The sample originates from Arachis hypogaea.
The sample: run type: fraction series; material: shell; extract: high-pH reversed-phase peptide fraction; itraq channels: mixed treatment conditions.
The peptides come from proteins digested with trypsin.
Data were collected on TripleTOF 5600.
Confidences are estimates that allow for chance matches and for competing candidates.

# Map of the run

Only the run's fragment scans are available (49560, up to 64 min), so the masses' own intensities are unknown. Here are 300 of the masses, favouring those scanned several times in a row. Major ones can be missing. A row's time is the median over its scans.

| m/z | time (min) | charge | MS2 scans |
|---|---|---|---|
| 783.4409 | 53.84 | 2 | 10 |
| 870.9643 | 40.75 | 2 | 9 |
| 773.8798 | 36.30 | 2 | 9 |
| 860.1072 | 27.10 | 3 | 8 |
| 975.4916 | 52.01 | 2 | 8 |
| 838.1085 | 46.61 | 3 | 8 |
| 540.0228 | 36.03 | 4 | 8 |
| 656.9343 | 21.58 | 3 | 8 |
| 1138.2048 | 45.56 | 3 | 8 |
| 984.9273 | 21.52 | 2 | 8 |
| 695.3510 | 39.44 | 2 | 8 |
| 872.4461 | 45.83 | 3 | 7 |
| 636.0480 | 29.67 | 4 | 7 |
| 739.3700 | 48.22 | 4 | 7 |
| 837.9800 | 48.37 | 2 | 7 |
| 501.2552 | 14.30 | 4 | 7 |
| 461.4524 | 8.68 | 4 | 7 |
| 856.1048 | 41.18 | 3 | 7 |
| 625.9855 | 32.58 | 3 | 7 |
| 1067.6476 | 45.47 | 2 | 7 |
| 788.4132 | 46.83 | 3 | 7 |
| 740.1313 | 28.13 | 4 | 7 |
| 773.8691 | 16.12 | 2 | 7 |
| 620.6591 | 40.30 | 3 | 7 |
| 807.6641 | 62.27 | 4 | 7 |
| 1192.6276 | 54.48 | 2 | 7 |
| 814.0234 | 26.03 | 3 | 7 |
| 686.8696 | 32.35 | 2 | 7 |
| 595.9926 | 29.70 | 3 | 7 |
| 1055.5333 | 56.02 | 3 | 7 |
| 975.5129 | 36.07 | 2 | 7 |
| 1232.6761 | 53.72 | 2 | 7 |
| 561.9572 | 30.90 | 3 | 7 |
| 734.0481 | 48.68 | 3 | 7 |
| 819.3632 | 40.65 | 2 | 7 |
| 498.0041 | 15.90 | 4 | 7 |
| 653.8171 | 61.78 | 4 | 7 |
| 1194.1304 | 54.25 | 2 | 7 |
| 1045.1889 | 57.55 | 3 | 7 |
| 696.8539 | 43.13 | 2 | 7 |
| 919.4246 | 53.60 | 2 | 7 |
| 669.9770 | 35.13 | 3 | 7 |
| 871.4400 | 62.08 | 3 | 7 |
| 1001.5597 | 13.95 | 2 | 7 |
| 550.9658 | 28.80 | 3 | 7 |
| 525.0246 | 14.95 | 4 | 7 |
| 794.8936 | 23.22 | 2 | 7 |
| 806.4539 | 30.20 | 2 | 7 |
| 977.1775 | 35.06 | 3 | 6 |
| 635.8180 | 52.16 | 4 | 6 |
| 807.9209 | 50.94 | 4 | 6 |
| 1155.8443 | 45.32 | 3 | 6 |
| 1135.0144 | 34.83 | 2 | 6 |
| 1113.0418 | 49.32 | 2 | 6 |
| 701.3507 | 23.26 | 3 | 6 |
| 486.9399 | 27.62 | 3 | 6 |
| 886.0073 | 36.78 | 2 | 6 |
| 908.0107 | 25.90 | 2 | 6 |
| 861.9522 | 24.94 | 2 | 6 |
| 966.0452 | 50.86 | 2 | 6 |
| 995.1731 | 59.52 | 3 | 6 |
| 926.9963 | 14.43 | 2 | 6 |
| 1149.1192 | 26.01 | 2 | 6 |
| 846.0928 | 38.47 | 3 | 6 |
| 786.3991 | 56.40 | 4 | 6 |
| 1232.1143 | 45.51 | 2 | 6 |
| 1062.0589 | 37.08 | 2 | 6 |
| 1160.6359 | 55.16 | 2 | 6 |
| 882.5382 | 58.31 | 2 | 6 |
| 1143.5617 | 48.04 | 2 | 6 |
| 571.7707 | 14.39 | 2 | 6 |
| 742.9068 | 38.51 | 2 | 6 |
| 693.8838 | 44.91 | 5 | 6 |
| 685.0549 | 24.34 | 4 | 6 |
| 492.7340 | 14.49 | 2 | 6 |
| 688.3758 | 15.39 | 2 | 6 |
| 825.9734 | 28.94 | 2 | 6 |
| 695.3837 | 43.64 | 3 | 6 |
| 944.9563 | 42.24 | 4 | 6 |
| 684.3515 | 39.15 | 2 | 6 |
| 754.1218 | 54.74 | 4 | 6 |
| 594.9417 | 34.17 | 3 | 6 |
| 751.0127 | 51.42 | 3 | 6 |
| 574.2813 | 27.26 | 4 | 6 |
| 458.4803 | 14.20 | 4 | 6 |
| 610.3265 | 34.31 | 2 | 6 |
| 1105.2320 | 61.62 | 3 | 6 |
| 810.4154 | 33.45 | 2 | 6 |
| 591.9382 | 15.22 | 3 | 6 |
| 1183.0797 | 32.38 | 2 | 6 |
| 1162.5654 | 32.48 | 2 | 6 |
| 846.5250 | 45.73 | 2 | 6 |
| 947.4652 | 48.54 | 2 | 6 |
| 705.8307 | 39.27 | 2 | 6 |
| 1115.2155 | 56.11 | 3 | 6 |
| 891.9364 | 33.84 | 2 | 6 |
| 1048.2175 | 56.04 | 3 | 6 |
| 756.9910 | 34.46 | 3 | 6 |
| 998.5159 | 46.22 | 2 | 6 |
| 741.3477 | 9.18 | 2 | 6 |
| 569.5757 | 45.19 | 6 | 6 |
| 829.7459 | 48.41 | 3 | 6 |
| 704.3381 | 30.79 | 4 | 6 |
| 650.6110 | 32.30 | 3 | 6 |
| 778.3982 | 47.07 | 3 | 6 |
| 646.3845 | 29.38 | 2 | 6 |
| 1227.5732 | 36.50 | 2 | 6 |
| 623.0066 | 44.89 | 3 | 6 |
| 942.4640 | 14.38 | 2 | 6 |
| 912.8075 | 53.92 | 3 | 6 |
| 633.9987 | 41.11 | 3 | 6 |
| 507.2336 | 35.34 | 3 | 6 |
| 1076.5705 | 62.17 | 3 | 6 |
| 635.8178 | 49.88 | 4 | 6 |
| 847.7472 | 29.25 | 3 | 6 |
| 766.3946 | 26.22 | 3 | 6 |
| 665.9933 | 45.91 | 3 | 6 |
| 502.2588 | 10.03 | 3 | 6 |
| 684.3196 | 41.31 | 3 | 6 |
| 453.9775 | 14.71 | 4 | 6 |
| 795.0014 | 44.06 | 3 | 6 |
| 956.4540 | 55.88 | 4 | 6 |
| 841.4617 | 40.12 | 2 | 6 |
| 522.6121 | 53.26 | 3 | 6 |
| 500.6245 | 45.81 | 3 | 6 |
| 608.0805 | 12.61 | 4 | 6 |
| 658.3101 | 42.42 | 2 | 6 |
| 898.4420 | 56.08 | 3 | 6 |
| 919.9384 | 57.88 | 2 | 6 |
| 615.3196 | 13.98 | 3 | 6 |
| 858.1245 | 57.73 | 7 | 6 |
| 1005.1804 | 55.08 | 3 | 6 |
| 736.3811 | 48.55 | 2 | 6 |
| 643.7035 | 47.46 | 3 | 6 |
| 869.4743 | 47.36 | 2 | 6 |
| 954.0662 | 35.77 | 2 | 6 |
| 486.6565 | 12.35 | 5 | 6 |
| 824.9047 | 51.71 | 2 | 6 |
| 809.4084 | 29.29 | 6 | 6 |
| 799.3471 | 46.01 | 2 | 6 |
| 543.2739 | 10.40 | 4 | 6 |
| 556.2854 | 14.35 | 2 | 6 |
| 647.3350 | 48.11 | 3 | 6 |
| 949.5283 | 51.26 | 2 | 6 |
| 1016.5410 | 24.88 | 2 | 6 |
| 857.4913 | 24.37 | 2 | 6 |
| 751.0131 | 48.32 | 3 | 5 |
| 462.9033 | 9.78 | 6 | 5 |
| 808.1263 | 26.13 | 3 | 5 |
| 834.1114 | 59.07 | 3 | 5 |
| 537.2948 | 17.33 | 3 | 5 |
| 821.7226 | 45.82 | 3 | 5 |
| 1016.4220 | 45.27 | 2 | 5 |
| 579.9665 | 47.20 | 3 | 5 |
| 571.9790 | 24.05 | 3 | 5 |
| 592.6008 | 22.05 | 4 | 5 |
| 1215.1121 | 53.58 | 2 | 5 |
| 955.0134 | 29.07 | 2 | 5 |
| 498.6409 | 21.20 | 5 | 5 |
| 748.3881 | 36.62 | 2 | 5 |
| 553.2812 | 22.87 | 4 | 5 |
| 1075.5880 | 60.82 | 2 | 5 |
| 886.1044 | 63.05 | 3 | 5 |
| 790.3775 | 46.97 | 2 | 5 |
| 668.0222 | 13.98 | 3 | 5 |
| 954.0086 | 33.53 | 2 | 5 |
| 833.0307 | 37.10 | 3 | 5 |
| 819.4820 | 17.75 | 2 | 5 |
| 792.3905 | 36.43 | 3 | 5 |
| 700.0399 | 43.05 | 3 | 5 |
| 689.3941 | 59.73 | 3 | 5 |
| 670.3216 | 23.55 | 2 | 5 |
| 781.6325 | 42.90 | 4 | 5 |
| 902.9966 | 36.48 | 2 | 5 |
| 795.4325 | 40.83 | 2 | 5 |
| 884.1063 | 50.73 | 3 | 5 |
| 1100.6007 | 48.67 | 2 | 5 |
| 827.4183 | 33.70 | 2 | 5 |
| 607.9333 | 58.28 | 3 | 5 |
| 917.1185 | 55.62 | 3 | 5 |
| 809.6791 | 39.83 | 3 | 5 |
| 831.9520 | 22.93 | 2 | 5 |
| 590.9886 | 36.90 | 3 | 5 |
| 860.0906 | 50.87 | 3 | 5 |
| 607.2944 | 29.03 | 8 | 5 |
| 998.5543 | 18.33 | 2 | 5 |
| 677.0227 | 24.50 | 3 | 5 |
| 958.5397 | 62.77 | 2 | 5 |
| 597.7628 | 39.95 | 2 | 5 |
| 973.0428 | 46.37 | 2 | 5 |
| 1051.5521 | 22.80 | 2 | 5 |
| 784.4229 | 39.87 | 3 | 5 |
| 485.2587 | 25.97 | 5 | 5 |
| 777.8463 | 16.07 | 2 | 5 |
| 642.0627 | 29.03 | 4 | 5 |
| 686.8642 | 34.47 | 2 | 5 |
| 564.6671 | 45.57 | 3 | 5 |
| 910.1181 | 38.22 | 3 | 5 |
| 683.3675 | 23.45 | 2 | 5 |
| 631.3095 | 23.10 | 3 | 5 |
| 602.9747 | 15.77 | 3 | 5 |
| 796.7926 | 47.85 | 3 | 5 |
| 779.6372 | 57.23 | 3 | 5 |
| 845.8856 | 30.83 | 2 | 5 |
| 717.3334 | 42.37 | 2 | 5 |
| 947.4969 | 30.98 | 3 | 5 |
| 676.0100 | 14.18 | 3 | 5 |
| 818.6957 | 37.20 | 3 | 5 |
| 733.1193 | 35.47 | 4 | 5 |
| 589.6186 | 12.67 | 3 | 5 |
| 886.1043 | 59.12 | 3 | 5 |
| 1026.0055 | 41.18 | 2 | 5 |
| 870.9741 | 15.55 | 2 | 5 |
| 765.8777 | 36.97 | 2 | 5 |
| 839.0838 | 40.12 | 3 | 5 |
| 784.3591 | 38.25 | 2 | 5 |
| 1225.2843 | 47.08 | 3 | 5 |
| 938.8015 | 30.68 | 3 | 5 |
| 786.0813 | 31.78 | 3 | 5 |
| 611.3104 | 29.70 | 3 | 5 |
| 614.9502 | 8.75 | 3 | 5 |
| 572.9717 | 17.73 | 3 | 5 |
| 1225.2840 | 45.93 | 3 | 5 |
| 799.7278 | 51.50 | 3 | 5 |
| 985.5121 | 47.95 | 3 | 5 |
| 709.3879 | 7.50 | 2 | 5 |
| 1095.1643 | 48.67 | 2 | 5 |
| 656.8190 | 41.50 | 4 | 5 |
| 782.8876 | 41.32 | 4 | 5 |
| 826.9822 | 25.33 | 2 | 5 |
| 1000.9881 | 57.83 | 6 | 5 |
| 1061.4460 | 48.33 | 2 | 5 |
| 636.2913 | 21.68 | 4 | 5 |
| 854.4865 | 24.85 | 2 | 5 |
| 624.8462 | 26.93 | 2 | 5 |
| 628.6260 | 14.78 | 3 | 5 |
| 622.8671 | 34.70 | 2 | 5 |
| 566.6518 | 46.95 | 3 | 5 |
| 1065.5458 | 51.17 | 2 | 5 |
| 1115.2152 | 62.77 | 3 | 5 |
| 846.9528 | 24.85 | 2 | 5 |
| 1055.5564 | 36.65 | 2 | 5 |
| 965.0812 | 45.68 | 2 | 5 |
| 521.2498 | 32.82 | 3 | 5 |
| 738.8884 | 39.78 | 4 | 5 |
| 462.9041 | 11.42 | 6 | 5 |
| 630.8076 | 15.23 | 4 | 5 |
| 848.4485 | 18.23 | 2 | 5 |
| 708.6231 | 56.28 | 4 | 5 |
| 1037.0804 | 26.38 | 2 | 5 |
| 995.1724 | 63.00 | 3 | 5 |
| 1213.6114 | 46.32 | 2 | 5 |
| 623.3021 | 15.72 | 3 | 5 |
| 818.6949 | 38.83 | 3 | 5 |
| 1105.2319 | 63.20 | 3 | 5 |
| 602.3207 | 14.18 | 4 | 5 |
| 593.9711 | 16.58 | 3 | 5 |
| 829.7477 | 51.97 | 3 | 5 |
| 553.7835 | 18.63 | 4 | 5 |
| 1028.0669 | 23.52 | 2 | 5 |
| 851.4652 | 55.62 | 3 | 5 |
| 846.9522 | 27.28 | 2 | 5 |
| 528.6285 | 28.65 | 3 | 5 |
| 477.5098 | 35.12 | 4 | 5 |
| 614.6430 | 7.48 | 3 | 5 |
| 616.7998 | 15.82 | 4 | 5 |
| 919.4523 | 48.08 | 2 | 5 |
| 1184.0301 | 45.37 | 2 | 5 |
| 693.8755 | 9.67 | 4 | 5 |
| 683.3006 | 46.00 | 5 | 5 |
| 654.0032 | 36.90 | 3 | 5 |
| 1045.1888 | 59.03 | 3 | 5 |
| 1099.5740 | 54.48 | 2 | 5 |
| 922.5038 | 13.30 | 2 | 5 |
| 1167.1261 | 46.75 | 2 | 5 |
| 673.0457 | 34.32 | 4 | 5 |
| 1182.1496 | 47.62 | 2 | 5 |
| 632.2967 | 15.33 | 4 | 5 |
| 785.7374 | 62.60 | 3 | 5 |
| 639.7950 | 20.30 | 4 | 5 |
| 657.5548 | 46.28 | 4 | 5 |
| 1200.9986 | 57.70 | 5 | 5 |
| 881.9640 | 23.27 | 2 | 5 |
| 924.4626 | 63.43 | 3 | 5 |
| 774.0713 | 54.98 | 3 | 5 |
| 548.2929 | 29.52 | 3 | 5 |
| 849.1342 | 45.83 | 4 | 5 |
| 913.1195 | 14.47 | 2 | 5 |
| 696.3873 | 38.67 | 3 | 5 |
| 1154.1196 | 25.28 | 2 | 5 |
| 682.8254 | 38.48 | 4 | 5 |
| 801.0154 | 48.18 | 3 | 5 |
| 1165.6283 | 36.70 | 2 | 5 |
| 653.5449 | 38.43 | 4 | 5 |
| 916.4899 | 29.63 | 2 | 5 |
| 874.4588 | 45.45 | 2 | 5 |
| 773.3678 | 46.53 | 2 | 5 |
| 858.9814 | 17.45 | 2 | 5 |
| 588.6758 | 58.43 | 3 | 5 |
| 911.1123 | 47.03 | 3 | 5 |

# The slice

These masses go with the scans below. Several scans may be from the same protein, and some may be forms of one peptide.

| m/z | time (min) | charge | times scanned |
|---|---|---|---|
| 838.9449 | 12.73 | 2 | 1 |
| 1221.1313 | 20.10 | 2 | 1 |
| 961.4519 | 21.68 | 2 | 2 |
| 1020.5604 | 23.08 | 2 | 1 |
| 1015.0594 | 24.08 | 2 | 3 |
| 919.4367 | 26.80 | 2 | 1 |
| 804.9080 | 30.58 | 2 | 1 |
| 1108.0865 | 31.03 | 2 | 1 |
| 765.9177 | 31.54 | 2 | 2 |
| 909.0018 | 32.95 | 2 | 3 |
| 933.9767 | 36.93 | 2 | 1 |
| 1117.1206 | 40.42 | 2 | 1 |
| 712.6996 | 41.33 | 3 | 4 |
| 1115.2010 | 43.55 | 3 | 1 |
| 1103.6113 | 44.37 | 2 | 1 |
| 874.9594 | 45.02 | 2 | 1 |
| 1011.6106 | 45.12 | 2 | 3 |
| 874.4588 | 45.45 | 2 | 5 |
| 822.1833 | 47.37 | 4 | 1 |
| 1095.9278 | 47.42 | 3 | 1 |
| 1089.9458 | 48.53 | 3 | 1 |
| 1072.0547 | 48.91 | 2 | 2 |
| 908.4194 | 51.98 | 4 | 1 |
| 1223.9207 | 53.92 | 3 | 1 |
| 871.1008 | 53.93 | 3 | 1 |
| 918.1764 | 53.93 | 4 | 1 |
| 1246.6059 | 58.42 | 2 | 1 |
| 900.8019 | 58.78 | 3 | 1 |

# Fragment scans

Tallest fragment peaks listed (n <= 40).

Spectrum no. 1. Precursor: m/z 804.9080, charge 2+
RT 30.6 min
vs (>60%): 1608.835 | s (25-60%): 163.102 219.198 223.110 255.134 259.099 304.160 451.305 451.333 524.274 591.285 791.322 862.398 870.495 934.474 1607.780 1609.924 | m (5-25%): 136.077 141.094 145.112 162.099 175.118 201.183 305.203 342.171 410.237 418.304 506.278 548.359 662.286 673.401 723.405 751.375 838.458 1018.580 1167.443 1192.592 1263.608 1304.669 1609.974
Peak labels: 175.118 y1 +R, 304.160 y2 +E, 591.285 y5 +VMG, 862.398 y8 +GVD, 418.304 b1 +[iTRAQ8plex]-L, 1018.580 b7, 1608.835 precursor
Putative peptide: [iTRAQ8plex]-LTLDGVDVMGER (confidence 0.90)

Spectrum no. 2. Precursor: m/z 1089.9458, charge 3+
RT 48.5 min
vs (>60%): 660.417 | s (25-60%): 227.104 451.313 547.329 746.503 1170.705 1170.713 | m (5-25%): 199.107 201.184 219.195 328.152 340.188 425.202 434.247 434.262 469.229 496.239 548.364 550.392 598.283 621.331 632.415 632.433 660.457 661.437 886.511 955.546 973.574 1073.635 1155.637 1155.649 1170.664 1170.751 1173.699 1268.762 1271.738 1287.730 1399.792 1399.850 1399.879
Peak labels: 451.313 y1 +K[iTRAQ8plex], 550.392 y2 +V, 746.503 y4 +PV, 1073.635 y7 +PTE, 1170.705 y8 +P, 1271.738 y9 +T, 434.262 b1 +[iTRAQ8plex]-E, 547.329 b2 +L, 660.417 b3 +I, 886.511 b5 +PE, 973.574 b6 +S, 1173.699 b8 +VT, 1399.850 b10 +II, 955.546 b6-H2O, 1155.649 b8-H2O, 1268.762 b9-H2O, 632.433 a3, 199.107 internal-TP, 227.104 internal-PE, 328.152 internal-ETP, 340.188 internal-IPE, 425.202 internal-ETPP, 469.229 internal-PELE
Putative peptide: [iTRAQ8plex]-ELIPESVTIIPELEETPPTEPVVK[iTRAQ8plex] (confidence 0.99)

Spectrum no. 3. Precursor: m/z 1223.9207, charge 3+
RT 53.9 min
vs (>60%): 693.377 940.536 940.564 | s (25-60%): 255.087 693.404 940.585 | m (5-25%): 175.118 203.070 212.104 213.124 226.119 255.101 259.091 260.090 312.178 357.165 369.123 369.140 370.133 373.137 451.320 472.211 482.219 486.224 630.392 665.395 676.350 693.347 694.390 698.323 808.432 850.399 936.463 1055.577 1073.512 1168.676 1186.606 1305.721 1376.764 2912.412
Peak labels: 175.118 y1 +R, 312.178 y2 +H, 693.377 y6, 936.463 y8 +QD, 1073.512 y9 +H, 1186.606 y10 +L, 213.124 b2 +[Acetyl]-AV, 472.211 b5 +SDG, 676.350 y6-NH3, 260.090 internal-SDG, 694.390 y6 13C
Putative peptide: [Acetyl]-AVSDGSPTPQMVGNAFVEQYYSILHQDPGQVHR (confidence 0.90)

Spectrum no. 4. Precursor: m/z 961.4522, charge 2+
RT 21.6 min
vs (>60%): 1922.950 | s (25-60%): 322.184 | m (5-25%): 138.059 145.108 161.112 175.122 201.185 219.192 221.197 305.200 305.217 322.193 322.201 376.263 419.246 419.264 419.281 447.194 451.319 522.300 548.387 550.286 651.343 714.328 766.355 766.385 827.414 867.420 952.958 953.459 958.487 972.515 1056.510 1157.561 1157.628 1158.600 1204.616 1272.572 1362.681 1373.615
Peak labels: 175.122 y1 +R, 322.184 y2 +F, 714.328 y5 +NYD, 827.414 y6 +L, 1056.510 y8 +TQ, 1157.561 y9 +T, 419.264 b1 +[iTRAQ8plex]-N, 550.286 b2 +M, 651.343 b3 +T, 522.300 a2, 952.958 precursor-NH3++, 305.217 cleaved tag, 953.459 precursor-NH3++ 13C
Putative peptide: [iTRAQ8plex]-NMTNTTQLNYDFR (confidence 0.98)

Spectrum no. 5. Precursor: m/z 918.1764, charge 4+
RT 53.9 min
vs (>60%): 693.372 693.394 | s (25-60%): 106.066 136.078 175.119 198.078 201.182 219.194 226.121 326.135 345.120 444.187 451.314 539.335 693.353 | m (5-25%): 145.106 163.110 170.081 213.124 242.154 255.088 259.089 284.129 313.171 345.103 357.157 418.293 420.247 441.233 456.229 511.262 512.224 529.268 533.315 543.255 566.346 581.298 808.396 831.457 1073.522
The same neutral mass as scan 3, at another charge and at about the same time. Recurring here: that scan's b2, y1, y6 and y9.
Peak labels: 175.119 y1 +R, 693.372 y6, 808.396 y7 +D, 1073.522 y9 +HQ, 213.124 b2 +[Acetyl]-AV, 136.078 immonium Y
Putative peptide: [Acetyl]-AVSDGSPTPQMVGNAFVEQYYSILHQDPGQVHR (confidence 0.60) / another sequence or form (confidence 0.40)

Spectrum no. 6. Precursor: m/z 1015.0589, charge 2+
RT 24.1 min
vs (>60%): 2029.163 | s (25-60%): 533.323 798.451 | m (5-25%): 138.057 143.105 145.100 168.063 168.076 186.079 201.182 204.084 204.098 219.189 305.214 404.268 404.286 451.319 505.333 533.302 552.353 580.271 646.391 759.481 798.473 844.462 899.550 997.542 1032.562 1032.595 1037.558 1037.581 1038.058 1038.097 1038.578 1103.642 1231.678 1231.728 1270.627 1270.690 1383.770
Peak labels: 451.319 y1 +K[iTRAQ8plex], 798.473 y4 +PSY, 997.542 y6 +AQ, 1270.627 y9 +SAD, 1383.770 y10 +L, 404.286 b1 +[iTRAQ8plex]-V, 533.323 b2 +E, 646.391 b3 +I, 759.481 b4 +L, 1032.595 b7 +SAD, 1103.642 b8 +A, 1231.678 b9 +Q, 899.550 b6-H2O, 505.333 a2, 2029.163 precursor, 305.214 cleaved tag
Putative peptide: [iTRAQ8plex]-VEILSADAQPSYK[iTRAQ8plex] (confidence 0.99)

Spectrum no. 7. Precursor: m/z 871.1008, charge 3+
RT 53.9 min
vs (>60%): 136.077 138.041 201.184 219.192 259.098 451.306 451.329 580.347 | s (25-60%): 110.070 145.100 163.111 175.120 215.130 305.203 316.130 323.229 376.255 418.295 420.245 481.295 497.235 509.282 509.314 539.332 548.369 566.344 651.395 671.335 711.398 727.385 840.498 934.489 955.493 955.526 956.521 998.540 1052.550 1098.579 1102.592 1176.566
Peak labels: 451.329 y1 +K[iTRAQ8plex], 566.344 y2 +D, 1098.579 y7, 509.314 b2 +[iTRAQ8plex]-GF, 580.347 b3 +A, 727.385 b4 +F, 840.498 b5 +I, 955.526 b6 +D, 1102.592 b7 +F, 934.489 y15-NH3++, 481.295 a2
Putative peptide: [iTRAQ8plex]-GFAFIDFPSVGAAQAMMDK[iTRAQ8plex] (confidence 0.99)

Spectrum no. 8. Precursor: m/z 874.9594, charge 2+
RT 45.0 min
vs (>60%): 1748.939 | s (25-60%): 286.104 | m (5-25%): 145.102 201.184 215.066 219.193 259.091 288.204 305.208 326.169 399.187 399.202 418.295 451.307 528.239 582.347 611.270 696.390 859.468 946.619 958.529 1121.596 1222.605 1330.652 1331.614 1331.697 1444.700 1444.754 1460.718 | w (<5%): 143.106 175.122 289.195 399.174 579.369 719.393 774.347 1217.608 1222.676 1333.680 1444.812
Peak labels: 175.122 y1 +R, 288.204 y2 +L, 1330.652 y11, 418.295 b1 +[iTRAQ8plex]-I, 1460.718 b10, 305.208 cleaved tag
Putative peptide: [iTRAQ8plex]-INELEQSINDLR with an M+1 precursor (confidence 0.45) / [iTRAQ8plex]-INELEQ[Deamidated]SINDLR (confidence 0.20) / [iTRAQ8plex]-INELEQSIN[Deamidated]DLR (confidence 0.15) / another sequence or form (confidence 0.20)

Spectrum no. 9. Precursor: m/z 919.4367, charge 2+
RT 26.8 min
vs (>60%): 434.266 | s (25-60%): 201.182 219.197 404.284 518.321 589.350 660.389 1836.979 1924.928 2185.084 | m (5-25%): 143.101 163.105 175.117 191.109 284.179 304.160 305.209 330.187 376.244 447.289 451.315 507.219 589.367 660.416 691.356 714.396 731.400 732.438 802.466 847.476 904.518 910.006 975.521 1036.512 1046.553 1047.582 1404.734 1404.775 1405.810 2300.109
Peak labels: 175.117 y1 +R, 660.389 y5, 975.521 y8 +ADE, 434.266 b1 +[iTRAQ8plex]-E, 691.356 b3 +C[Carbamidomethyl]P
Putative peptide: [iTRAQ8plex]-EC[Carbamidomethyl]PDGADEETVRR (confidence 0.65) / [iTRAQ8plex]-EASHSLC[Carbamidomethyl]TSASDLR (confidence 0.10) / another sequence or form (confidence 0.25)

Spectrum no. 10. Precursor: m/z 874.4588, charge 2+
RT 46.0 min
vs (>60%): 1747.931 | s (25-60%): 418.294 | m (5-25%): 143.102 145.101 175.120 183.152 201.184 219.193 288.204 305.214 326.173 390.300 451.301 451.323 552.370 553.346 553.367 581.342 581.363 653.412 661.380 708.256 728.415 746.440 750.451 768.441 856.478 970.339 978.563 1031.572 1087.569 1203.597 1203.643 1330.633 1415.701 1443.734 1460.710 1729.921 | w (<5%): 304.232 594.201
Peak labels: 175.120 y1 +R, 288.204 y2 +L, 1087.569 y9, 1330.633 y11 +NE, 418.294 b1 +[iTRAQ8plex]-I, 661.380 b3 +NE, 1031.572 b6 +LEQ, 1460.710 b10, 1443.734 b10-NH3, 390.300 a1, 1747.931 precursor, 305.214 cleaved tag
Putative peptide: [iTRAQ8plex]-INELEQSINDLR (confidence 0.90)

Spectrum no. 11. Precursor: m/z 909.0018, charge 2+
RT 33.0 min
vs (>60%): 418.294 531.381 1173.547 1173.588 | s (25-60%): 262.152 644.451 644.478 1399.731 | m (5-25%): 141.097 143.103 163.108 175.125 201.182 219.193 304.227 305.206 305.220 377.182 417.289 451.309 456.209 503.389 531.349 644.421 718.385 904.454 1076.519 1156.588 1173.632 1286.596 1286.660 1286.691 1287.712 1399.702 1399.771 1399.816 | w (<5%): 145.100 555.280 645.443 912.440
Peak labels: 175.125 y1 +R, 262.152 y2 +S, 377.182 y3 +D, 718.385 y6 +VLE, 904.454 y8 +GE, 1076.519 y10 +AT, 1173.588 y11 +P, 1286.660 y12 +I, 1399.731 y13 +I, 418.294 b1 +[iTRAQ8plex]-L, 531.381 b2 +I, 644.478 b3 +I, 1156.588 y11-NH3, 503.389 a2, 456.209 internal-PATGE, 555.280 internal-PATGEV, 305.220 cleaved tag
Putative peptide: [iTRAQ8plex]-LIIPATGEVLEDSR (confidence 0.99)

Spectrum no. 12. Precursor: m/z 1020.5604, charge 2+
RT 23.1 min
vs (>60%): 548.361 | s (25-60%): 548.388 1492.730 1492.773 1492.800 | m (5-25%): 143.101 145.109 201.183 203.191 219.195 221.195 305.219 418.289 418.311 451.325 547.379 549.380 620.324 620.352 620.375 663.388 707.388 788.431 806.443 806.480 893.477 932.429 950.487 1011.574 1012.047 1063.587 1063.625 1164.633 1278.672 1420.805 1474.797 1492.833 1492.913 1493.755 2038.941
Peak labels: 451.325 y1 +K[iTRAQ8plex], 548.361 y2 +P, 663.388 y3 +D, 1420.805 y11, 418.289 b1 +[iTRAQ8plex]-L, 620.352 b3 +SD, 707.388 b4 +S, 806.443 b5 +V, 893.477 b6 +S, 950.487 b7 +G, 1063.587 b8 +L, 1164.633 b9 +T, 1278.672 b10 +N, 1492.773 b12 +VD, 788.431 b5-H2O, 1474.797 b12-H2O, 1011.574 precursor-H2O++, 1012.047 precursor-NH3++
Putative peptide: [iTRAQ8plex]-LSDSVSGLTNVDPK[iTRAQ8plex] (confidence 0.99)

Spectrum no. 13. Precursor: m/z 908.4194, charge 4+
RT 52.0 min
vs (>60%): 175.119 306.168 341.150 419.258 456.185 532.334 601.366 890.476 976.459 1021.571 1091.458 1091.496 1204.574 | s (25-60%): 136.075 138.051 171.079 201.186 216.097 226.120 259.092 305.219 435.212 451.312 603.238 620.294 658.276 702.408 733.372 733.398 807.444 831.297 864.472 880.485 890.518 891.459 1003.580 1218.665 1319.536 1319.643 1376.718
Peak labels: 175.119 y1 +R, 306.168 y2 +M, 435.212 y3 +E, 620.294 y5 +NA, 733.372 y6 +L, 976.459 y8 +NE, 1091.496 y9 +D, 1204.574 y10 +I, 1319.643 y11 +D, 419.258 b1 +[iTRAQ8plex]-N, 532.334 b2 +L, 807.444 b5 +STS, 1021.571 b7 +TL, 603.238 y5-NH3, 601.366 b3-H2O, 702.408 b4-H2O, 890.476 b6-H2O, 891.459 b6-NH3, 1003.580 b7-H2O, 1218.665 b9-H2O, 1376.718 b11-H2O, 216.097 internal-NT, 226.120 internal-PQ, 341.150 internal-PQD, 305.219 cleaved tag
Putative peptide: [iTRAQ8plex]-NLSTSTLNTSAALPQDDFMDIDNELNAEMR (confidence 0.90)

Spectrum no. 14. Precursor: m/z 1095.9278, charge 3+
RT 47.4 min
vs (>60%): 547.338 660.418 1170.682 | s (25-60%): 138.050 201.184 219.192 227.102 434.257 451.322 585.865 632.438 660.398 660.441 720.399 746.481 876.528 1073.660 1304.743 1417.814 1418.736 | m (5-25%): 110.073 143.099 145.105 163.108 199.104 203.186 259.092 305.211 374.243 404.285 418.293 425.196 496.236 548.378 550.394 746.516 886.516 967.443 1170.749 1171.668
Peak labels: 451.322 y1 +K[iTRAQ8plex], 550.394 y2 +V, 746.516 y4 +PV, 1073.660 y7 +PTE, 1170.682 y8 +P, 585.865 y8++, 434.257 b1 +[iTRAQ8plex]-E, 547.338 b2 +L, 660.418 b3 +I, 886.516 b5 +PE, 1304.743 b9, 1417.814 b10 +I, 632.438 a3, 227.102 internal-PE, 259.092 internal-EE, 305.211 cleaved tag, 1171.668 y8 13C
Putative peptide: [iTRAQ8plex]-ELIPESVTMIPELEETPPTEPVVK[iTRAQ8plex] (confidence 0.90)

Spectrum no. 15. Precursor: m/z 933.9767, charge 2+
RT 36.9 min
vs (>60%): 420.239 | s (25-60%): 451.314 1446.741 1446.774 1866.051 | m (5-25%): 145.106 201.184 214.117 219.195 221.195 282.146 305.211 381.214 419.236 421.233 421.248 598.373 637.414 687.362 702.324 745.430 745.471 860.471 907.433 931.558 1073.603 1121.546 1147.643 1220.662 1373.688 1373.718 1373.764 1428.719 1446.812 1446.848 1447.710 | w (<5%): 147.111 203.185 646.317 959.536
Peak labels: 451.314 y1 +K[iTRAQ8plex], 598.373 y2 +F, 745.471 y3 +F, 860.471 y4 +D, 959.536 y5 +V, 1073.603 y6 +N, 1220.662 y7 +F, 1446.741 y9 +PE, 420.239 b1 +[iTRAQ8plex]-D, 646.317 b3 +PE, 907.433 b5 +FN, 1121.546 b7 +VD, 1428.719 y9-H2O, 214.117 internal-NV, 305.211 cleaved tag, 421.248 b1 13C
Putative peptide: [iTRAQ8plex]-DPEFNVDFFK[iTRAQ8plex] with an M+1 precursor (confidence 0.99)

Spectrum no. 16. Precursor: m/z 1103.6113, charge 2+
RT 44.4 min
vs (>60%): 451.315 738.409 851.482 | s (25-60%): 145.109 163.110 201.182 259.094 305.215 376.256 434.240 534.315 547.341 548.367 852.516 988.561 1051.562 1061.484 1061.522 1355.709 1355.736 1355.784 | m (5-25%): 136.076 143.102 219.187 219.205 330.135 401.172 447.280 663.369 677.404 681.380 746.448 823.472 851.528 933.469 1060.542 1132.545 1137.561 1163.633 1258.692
Peak labels: 451.315 y1 +K[iTRAQ8plex], 1258.692 y8, 1355.736 y9 +P, 376.256 b1 +[iTRAQ8plex]-A, 447.280 b2 +A, 534.315 b3 +S, 681.380 b4 +F, 738.409 b5 +G, 851.482 b6 +I, 663.369 b4-H2O, 136.076 immonium Y, 305.215 cleaved tag
Putative peptide: [iTRAQ8plex]-AASFGIPPYSLFEAK[iTRAQ8plex] (confidence 0.99)

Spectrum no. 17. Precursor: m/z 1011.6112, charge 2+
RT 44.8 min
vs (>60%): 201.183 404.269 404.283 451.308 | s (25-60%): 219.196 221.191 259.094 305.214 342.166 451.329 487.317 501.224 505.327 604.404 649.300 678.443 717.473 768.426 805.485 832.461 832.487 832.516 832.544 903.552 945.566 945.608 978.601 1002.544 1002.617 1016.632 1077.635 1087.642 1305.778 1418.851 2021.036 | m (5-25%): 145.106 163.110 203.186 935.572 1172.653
Peak labels: 451.308 y1 +K[iTRAQ8plex], 678.443 y3 +NL, 935.572 y6 +SGI, 1077.635 y8 +AA, 1305.778 y10 +DL, 1418.851 y11 +L, 404.283 b1 +[iTRAQ8plex]-V, 505.327 b2 +T, 604.404 b3 +V, 717.473 b4 +L, 832.516 b5 +D, 945.608 b6 +L, 1016.632 b7 +A, 1087.642 b8 +A, 487.317 b2-H2O, 1002.617 precursor-H2O++, 305.214 cleaved tag
Putative peptide: [iTRAQ8plex]-VTVLDLAASGINLK[iTRAQ8plex] (confidence 0.99)

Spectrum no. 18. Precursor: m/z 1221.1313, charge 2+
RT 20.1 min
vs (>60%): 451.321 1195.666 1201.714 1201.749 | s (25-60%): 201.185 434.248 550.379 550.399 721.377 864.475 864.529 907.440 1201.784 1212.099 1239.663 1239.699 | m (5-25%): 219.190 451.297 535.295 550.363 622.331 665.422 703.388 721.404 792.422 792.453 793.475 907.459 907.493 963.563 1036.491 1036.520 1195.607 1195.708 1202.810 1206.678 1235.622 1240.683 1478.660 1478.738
Peak labels: 451.321 y1 +K[iTRAQ8plex], 550.379 y2 +V, 665.422 y3 +D, 793.475 y4 +Q, 864.529 y5 +A, 963.563 y6 +V, 1206.678 y8 +NE, 703.388 y10++ +AQ, 434.248 b1 +[iTRAQ8plex]-E, 535.295 b2 +T, 622.331 b3 +S, 721.404 b4 +V, 792.453 b5 +A, 907.459 b6 +D, 1036.520 b7 +E, 1235.622 b9 +AQ, 1478.660 b11 +NE, 1212.099 precursor-H2O++
Putative peptide: [iTRAQ8plex]-ETSVADEAQNEVAQDVK[iTRAQ8plex] (confidence 0.99)

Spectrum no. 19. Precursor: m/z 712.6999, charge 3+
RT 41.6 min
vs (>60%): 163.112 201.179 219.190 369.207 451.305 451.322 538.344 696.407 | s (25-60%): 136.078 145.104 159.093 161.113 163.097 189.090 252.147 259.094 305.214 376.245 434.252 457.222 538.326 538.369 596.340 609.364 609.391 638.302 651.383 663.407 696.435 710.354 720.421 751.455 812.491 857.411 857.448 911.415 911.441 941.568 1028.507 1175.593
Peak labels: 812.491 y7, 941.568 y8 +E, 376.245 b1 +[iTRAQ8plex]-A, 696.407 y6-NH3, 159.093 immonium W, 305.214 cleaved tag
Putative peptide: [iTRAQ8plex]-ASSWTLNMEVPQSIIR (confidence 0.60) / [iTRAQ8plex]-EM[Oxidation]GVGAEIWGRREAVR (confidence 0.15) / another sequence or form (confidence 0.25)

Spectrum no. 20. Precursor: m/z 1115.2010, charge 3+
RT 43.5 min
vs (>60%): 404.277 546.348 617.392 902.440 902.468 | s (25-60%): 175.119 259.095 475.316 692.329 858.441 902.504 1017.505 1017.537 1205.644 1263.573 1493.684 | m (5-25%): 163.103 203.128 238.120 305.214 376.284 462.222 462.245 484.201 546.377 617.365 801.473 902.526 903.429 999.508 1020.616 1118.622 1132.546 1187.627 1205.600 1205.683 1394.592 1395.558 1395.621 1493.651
Peak labels: 175.119 y1 +R, 462.222 y4 +TAD, 692.329 y6 +TE, 902.468 y8 +PL, 1017.505 y9 +D, 1132.546 y10 +D, 1263.573 y11 +M, 1394.592 y12 +M, 1493.651 y13 +V, 404.277 b1 +[iTRAQ8plex]-V, 475.316 b2 +A, 546.348 b3 +A, 617.392 b4 +A, 801.473 b6 +PS, 1017.537 b8 +SE, 1118.622 b9 +T, 1205.644 b10 +S, 999.508 b8-H2O, 1187.627 b10-H2O, 376.284 a1, 305.214 cleaved tag
Putative peptide: [iTRAQ8plex]-VAAAPSSETSPTGFGSVVMMDDPLTETADR (confidence 0.99)

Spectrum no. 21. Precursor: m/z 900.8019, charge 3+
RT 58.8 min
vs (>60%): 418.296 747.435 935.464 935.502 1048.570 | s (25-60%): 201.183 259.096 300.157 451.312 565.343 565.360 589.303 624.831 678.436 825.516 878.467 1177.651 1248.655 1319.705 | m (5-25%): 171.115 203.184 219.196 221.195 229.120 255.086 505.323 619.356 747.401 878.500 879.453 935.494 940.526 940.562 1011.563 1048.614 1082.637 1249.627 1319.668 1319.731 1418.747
Peak labels: 451.312 y1 +K[iTRAQ8plex], 565.360 y2 +N, 678.436 y3 +L, 825.516 y4 +F, 940.526 y5 +D, 1011.563 y6 +A, 1082.637 y7 +A, 418.296 b1 +[iTRAQ8plex]-L, 505.323 b2 +S, 619.356 b3 +N, 747.435 b4 +Q, 878.467 b5 +M, 935.494 b6 +G, 1048.570 b7 +L, 1177.651 b8 +E, 1248.655 b9 +A, 1319.705 b10 +A, 1418.747 b11 +V, 171.115 internal-GL, 229.120 internal-VE, 300.157 internal-GLE
Putative peptide: [iTRAQ8plex]-LSNQMGLEAAVEAAADFLNK[iTRAQ8plex] (confidence 0.99)

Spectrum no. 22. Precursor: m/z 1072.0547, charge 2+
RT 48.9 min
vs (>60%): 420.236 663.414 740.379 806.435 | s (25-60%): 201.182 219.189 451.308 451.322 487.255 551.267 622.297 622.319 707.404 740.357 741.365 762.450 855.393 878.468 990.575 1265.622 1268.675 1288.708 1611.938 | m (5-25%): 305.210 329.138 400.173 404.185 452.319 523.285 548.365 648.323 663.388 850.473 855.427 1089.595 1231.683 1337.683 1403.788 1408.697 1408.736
Peak labels: 740.379 y6, 855.393 y7 +N[Deamidated], 1337.683 y12, 1408.736 y13 +A, 420.236 b1 +[iTRAQ8plex]-D, 551.267 b2 +M, 622.319 b3 +A, 806.435 b5 +LA, 990.575 b7 +AI, 1288.708 b10 +NAL, 1403.788 b11 +N[Deamidated], 523.285 a2, 305.210 cleaved tag
Putative peptide: [iTRAQ8plex]-DMALAAINALN[Deamidated]GIYTMR (confidence 0.95)

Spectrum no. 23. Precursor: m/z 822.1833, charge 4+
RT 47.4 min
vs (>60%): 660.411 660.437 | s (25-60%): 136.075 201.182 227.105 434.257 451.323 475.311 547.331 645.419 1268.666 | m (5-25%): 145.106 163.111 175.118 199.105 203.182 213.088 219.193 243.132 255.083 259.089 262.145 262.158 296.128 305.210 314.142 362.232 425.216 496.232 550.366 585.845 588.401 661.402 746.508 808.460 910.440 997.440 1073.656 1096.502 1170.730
The same neutral mass as scan 14, in a different charge state and at about the same time. The peaks in common include that scan's b1, b2, b3, y1, y4 and y7.
Peak labels: 451.323 y1 +K[iTRAQ8plex], 550.366 y2 +V, 746.508 y4 +PV, 1073.656 y7 +PTE, 1170.730 y8 +P, 585.845 y8++, 434.257 b1 +[iTRAQ8plex]-E, 547.331 b2 +L, 660.411 b3 +I, 305.210 cleaved tag
Putative peptide: [iTRAQ8plex]-ELIPESVTMIPELEETPPTEPVVK[iTRAQ8plex] (confidence 0.90)

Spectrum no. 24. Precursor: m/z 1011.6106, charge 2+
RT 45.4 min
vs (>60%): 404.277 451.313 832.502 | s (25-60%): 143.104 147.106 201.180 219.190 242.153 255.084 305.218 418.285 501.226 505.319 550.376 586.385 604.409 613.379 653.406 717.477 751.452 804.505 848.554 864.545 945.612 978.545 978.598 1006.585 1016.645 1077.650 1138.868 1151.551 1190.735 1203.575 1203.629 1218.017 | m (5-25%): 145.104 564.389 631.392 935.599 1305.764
The same precursor as scan 17. Recurring here: that scan's b3, b4, b5, b6, b7, y1, y8 and y10.
Peak labels: 451.313 y1 +K[iTRAQ8plex], 564.389 y2 +L, 848.554 y5 +GIN, 935.599 y6 +S, 1006.585 y7 +A, 1077.650 y8 +A, 1190.735 y9 +L, 1305.764 y10 +D, 653.406 y10++, 404.277 b1 +[iTRAQ8plex]-V, 505.319 b2 +T, 604.409 b3 +V, 717.477 b4 +L, 832.502 b5 +D, 945.612 b6 +L, 1016.645 b7 +A, 586.385 b3-H2O, 804.505 a5
Putative peptide: [iTRAQ8plex]-VTVLDLAASGINLK[iTRAQ8plex] (confidence 0.99)

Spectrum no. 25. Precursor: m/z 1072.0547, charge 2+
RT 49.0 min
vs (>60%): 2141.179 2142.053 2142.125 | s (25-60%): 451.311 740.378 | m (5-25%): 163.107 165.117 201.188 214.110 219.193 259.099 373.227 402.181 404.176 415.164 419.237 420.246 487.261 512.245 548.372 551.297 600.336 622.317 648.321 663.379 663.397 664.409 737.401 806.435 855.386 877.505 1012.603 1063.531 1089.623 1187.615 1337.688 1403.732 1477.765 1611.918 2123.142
The same precursor as scan 22 and at about the same time. Recurring here: that scan's b1, b3, b5, y6, y7 and y12.
Peak labels: 740.378 y6, 855.386 y7 +N[Deamidated], 1337.688 y12, 420.246 b1 +[iTRAQ8plex]-D, 551.297 b2 +M, 622.317 b3 +A, 806.435 b5 +LA, 877.505 b6 +A, 1403.732 b11, 1063.531 precursor-NH3++
Putative peptide: [iTRAQ8plex]-DMALAAINALN[Deamidated]GIYTMR (confidence 0.90)

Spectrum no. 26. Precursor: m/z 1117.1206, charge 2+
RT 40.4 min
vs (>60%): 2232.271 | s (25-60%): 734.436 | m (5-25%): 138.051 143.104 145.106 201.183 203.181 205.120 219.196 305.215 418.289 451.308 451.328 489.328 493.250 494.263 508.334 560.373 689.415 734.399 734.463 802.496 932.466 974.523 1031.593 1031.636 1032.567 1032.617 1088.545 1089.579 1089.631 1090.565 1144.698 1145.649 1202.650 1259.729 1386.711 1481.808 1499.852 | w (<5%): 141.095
Peak labels: 451.328 y1 +K[iTRAQ8plex], 508.334 y2 +G, 734.436 y4 +PE, 1031.593 y7 +PSL, 1144.698 y8 +L, 1259.729 y9 +D, 418.289 b1 +[iTRAQ8plex]-L, 489.328 b2 +A, 560.373 b3 +A, 689.415 b4 +E, 802.496 b5 +L, 974.523 b7 +GD, 1089.579 b8 +D, 1202.650 b9 +L, 1386.711 b11 +PS, 1499.852 b12 +L, 1481.808 b12-H2O, 305.215 cleaved tag, 1090.565 b8 13C
Putative peptide: [iTRAQ8plex]-LAAELGDDLPSLPEGK[iTRAQ8plex] (confidence 0.99)

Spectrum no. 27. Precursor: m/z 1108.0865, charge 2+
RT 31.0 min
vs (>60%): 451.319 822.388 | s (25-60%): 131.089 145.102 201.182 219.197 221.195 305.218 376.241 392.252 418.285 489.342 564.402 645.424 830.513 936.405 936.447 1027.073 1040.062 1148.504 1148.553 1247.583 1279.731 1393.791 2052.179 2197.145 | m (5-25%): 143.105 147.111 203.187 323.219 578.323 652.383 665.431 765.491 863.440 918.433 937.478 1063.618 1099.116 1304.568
Peak labels: 451.319 y1 +K[iTRAQ8plex], 564.402 y2 +I, 665.431 y3 +T, 1279.731 y9, 1393.791 y10 +N, 392.252 b1 +[iTRAQ8plex]-S, 578.323 b2 +W, 822.388 b4 +ED, 936.447 b5 +N, 1148.504 b7 +PD, 1247.583 b8 +V, 1304.568 b9 +G, 918.433 b5-H2O, 1099.116 precursor-H2O++
Putative peptide: [iTRAQ8plex]-SWEDNPDVGFVTIK[iTRAQ8plex] (confidence 0.99)

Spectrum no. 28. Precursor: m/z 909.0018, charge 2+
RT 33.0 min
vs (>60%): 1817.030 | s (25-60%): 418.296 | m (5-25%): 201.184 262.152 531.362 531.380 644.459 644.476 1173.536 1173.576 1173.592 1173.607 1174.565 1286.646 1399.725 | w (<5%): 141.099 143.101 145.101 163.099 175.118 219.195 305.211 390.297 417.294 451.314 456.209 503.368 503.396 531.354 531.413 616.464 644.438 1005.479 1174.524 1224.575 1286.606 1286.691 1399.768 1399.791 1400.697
Same precursor as scan 11 and at about the same time. Shared peaks include scan 11's b1, b2, y2, y11, y12 and y13.
Peak labels: 175.118 y1 +R, 262.152 y2 +S, 1005.479 y9, 1173.576 y11 +PA, 1286.646 y12 +I, 1399.725 y13 +I, 418.296 b1 +[iTRAQ8plex]-L, 531.380 b2 +I, 644.459 b3 +I, 390.297 a1, 503.396 a2, 616.464 a3, 1817.030 precursor, 456.209 internal-PATGE, 305.211 cleaved tag
Putative peptide: [iTRAQ8plex]-LIIPATGEVLEDSR (confidence 0.90)

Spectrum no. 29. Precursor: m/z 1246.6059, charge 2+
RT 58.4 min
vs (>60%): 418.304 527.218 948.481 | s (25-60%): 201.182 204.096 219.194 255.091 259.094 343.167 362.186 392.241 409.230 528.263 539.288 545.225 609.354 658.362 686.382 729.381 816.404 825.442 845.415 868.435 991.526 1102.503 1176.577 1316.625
Peak labels: 609.354 y5, 868.435 y8 +GSD, 1102.503 y10 +SF, 1316.625 y12 +VD, 392.241 b1 +[iTRAQ8plex]-S, 686.382 b3 +FF, 948.481 b5 +DF, 1176.577 b7 +ID, 658.362 a3
Putative peptide: [iTRAQ8plex]-SFFDFIDVDSFGSDSSFLR (confidence 0.90)

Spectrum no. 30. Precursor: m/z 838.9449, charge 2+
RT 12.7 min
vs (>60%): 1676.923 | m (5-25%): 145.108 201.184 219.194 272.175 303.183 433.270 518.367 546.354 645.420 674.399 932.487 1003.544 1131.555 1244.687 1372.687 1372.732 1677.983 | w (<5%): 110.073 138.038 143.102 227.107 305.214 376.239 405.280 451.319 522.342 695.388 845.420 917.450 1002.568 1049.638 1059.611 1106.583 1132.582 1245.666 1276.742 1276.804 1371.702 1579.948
Peak labels: 303.183 y3 +AGR, 845.420 y9, 932.487 y10 +S, 1003.544 y11 +A, 1131.555 y12 +Q, 1244.687 y13 +I, 433.270 b1 +[iTRAQ8plex]-Q, 546.354 b2 +I, 674.399 b3 +Q, 1002.568 b7, 405.280 a1, 518.367 a2, 1676.923 precursor, 305.214 cleaved tag
Putative peptide: [iTRAQ8plex]-QIQASGISAVDAGR (confidence 0.95)

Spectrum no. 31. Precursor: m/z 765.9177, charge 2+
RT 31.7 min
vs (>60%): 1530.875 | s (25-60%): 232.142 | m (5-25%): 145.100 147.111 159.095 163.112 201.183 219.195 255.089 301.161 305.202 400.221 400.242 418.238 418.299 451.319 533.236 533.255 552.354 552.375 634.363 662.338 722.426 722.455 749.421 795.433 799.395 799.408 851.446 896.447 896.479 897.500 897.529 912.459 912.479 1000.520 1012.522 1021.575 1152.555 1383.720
Peak labels: none made
Putative peptide: unidentified

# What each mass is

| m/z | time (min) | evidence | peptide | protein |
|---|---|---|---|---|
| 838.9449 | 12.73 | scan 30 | [iTRAQ8plex]-QIQASGISAVDAGR | Flowering time control protein FCA (A0A445EM28) |
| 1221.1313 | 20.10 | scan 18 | [iTRAQ8plex]-ETSVADEAQNEVAQDVK[iTRAQ8plex] | Uncharacterized protein (A0A445BLD8) |
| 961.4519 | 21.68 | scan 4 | [iTRAQ8plex]-NMTNTTQLNYDFR | Coatomer subunit alpha (A0A445BY27) |
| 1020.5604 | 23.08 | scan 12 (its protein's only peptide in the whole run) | [iTRAQ8plex]-LSDSVSGLTNVDPK[iTRAQ8plex] | Ubiquitin-like domain-containing protein (A0A445DPL4) (rests on one peptide) |
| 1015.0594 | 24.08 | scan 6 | [iTRAQ8plex]-VEILSADAQPSYK[iTRAQ8plex] | G3BP-like protein (A0A445DNN3) |
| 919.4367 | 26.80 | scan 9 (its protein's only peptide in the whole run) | [iTRAQ8plex]-EC[Carbamidomethyl]PDGADEETVRR (uncertain) | Aminotransferase-like plant mobile domain-containing protein (A0A445CQZ0), if the peptide is right (rests on one peptide) |
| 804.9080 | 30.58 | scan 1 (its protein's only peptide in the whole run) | [iTRAQ8plex]-LTLDGVDVMGER | DUF676 domain-containing protein (A0A445EEL7) (rests on one peptide) |
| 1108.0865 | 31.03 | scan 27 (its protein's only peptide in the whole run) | [iTRAQ8plex]-SWEDNPDVGFVTIK[iTRAQ8plex] | 3-hydroxyisobutyryl-CoA hydrolase (A0A445EH80) (rests on one peptide) |
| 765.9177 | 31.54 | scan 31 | unknown | - |
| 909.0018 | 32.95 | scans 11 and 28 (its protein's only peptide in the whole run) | [iTRAQ8plex]-LIIPATGEVLEDSR | Ubiquitin-like domain-containing protein (A0A445DUP2) (rests on one peptide) |
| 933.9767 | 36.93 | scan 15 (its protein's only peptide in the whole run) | [iTRAQ8plex]-DPEFNVDFFK[iTRAQ8plex] with an M+1 precursor | SUMO-activating enzyme subunit (A0A444XYY5) (rests on one peptide) |
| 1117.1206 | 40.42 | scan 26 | [iTRAQ8plex]-LAAELGDDLPSLPEGK[iTRAQ8plex] | Coatomer subunit alpha (A0A445BY27) |
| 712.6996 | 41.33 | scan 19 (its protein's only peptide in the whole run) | [iTRAQ8plex]-ASSWTLNMEVPQSIIR (uncertain) | Mediator of RNA polymerase II transcription subunit (A0A444XFL9), if the peptide is right (rests on one peptide) |
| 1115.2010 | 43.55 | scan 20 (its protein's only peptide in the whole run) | [iTRAQ8plex]-VAAAPSSETSPTGFGSVVMMDDPLTETADR | Dirigent protein (A0A445DHM9) (rests on one peptide) |
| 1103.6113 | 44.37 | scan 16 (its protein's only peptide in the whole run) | [iTRAQ8plex]-AASFGIPPYSLFEAK[iTRAQ8plex] | SUMO-activating enzyme subunit (A0A444XYY5) (rests on one peptide) |
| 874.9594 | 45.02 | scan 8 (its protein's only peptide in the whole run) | [iTRAQ8plex]-INELEQSINDLR with an M+1 precursor (modification uncertain) | Heat shock factor-binding protein (A0A445CME2) (rests on one peptide) |
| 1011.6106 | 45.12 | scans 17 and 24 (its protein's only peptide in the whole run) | [iTRAQ8plex]-VTVLDLAASGINLK[iTRAQ8plex] | (S)-hydroxynitrile lyase (A0A445EXE8) (rests on one peptide) |
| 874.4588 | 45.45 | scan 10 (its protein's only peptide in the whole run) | [iTRAQ8plex]-INELEQSINDLR | Heat shock factor-binding protein (A0A445CME2) (rests on one peptide) |
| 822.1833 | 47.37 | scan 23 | [iTRAQ8plex]-ELIPESVTMIPELEETPPTEPVVK[iTRAQ8plex] | Uncharacterized protein (A0A445BLD8) |
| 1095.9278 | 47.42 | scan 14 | [iTRAQ8plex]-ELIPESVTMIPELEETPPTEPVVK[iTRAQ8plex] | Uncharacterized protein (A0A445BLD8) |
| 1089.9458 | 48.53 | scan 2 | [iTRAQ8plex]-ELIPESVTIIPELEETPPTEPVVK[iTRAQ8plex] | a variant or close relative of Uncharacterized protein (A0A445BLD8) |
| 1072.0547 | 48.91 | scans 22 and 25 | [iTRAQ8plex]-DMALAAINALN[Deamidated]GIYTMR | Flowering time control protein FCA (A0A445EM28) |
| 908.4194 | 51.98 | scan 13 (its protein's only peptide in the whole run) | [iTRAQ8plex]-NLSTSTLNTSAALPQDDFMDIDNELNAEMR | UBX domain-containing protein (A0A444Z952) (rests on one peptide) |
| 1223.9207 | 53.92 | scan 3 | [Acetyl]-AVSDGSPTPQMVGNAFVEQYYSILHQDPGQVHR | G3BP-like protein (A0A445DNN3) |
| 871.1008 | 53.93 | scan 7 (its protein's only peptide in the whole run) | [iTRAQ8plex]-GFAFIDFPSVGAAQAMMDK[iTRAQ8plex] | RNA-binding protein (A0A445ALP5) (rests on one peptide) |
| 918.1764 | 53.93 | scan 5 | [Acetyl]-AVSDGSPTPQMVGNAFVEQYYSILHQDPGQVHR (uncertain) | G3BP-like protein (A0A445DNN3), if the peptide is right |
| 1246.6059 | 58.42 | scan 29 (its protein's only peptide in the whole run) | [iTRAQ8plex]-SFFDFIDVDSFGSDSSFLR | tRNA (guanine(26)-N(2))-dimethyltransferase (A0A444X4U9) (rests on one peptide) |
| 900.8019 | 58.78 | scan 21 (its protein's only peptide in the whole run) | [iTRAQ8plex]-LSNQMGLEAAVEAAADFLNK[iTRAQ8plex] | pyruvate decarboxylase (A0A445EAD5) (rests on one peptide) |

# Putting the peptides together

- Scans 2, 14, 18 and 23: 3 peptides of Uncharacterized protein (Ahy_A09g045038, A0A445BLD8) or of its close relatives.
- Scans 3 and 6: 2 peptides of G3BP-like protein (Ahy_A03g010828, A0A445DNN3). These scans cover residues 15-47 and 87-99 of its 472 residues. Scan 5 may belong here too.
- Scans 4 and 26: 2 peptides of Coatomer subunit alpha (Ahy_A08g040049, A0A445BY27). These scans cover residues 777-792 and 1146-1158 of its 1219 residues.
- Scans 15 and 16: 2 peptides of SUMO-activating enzyme subunit (Ahy_B08g089835, A0A444XYY5). These scans cover residues 126-135 and 396-410 of its 733 residues.
- Scans 22, 25 and 30: 2 peptides of Flowering time control protein FCA (Ahy_A01g001100, A0A445EM28). These scans cover residues 229-245 and 704-717 of its 775 residues.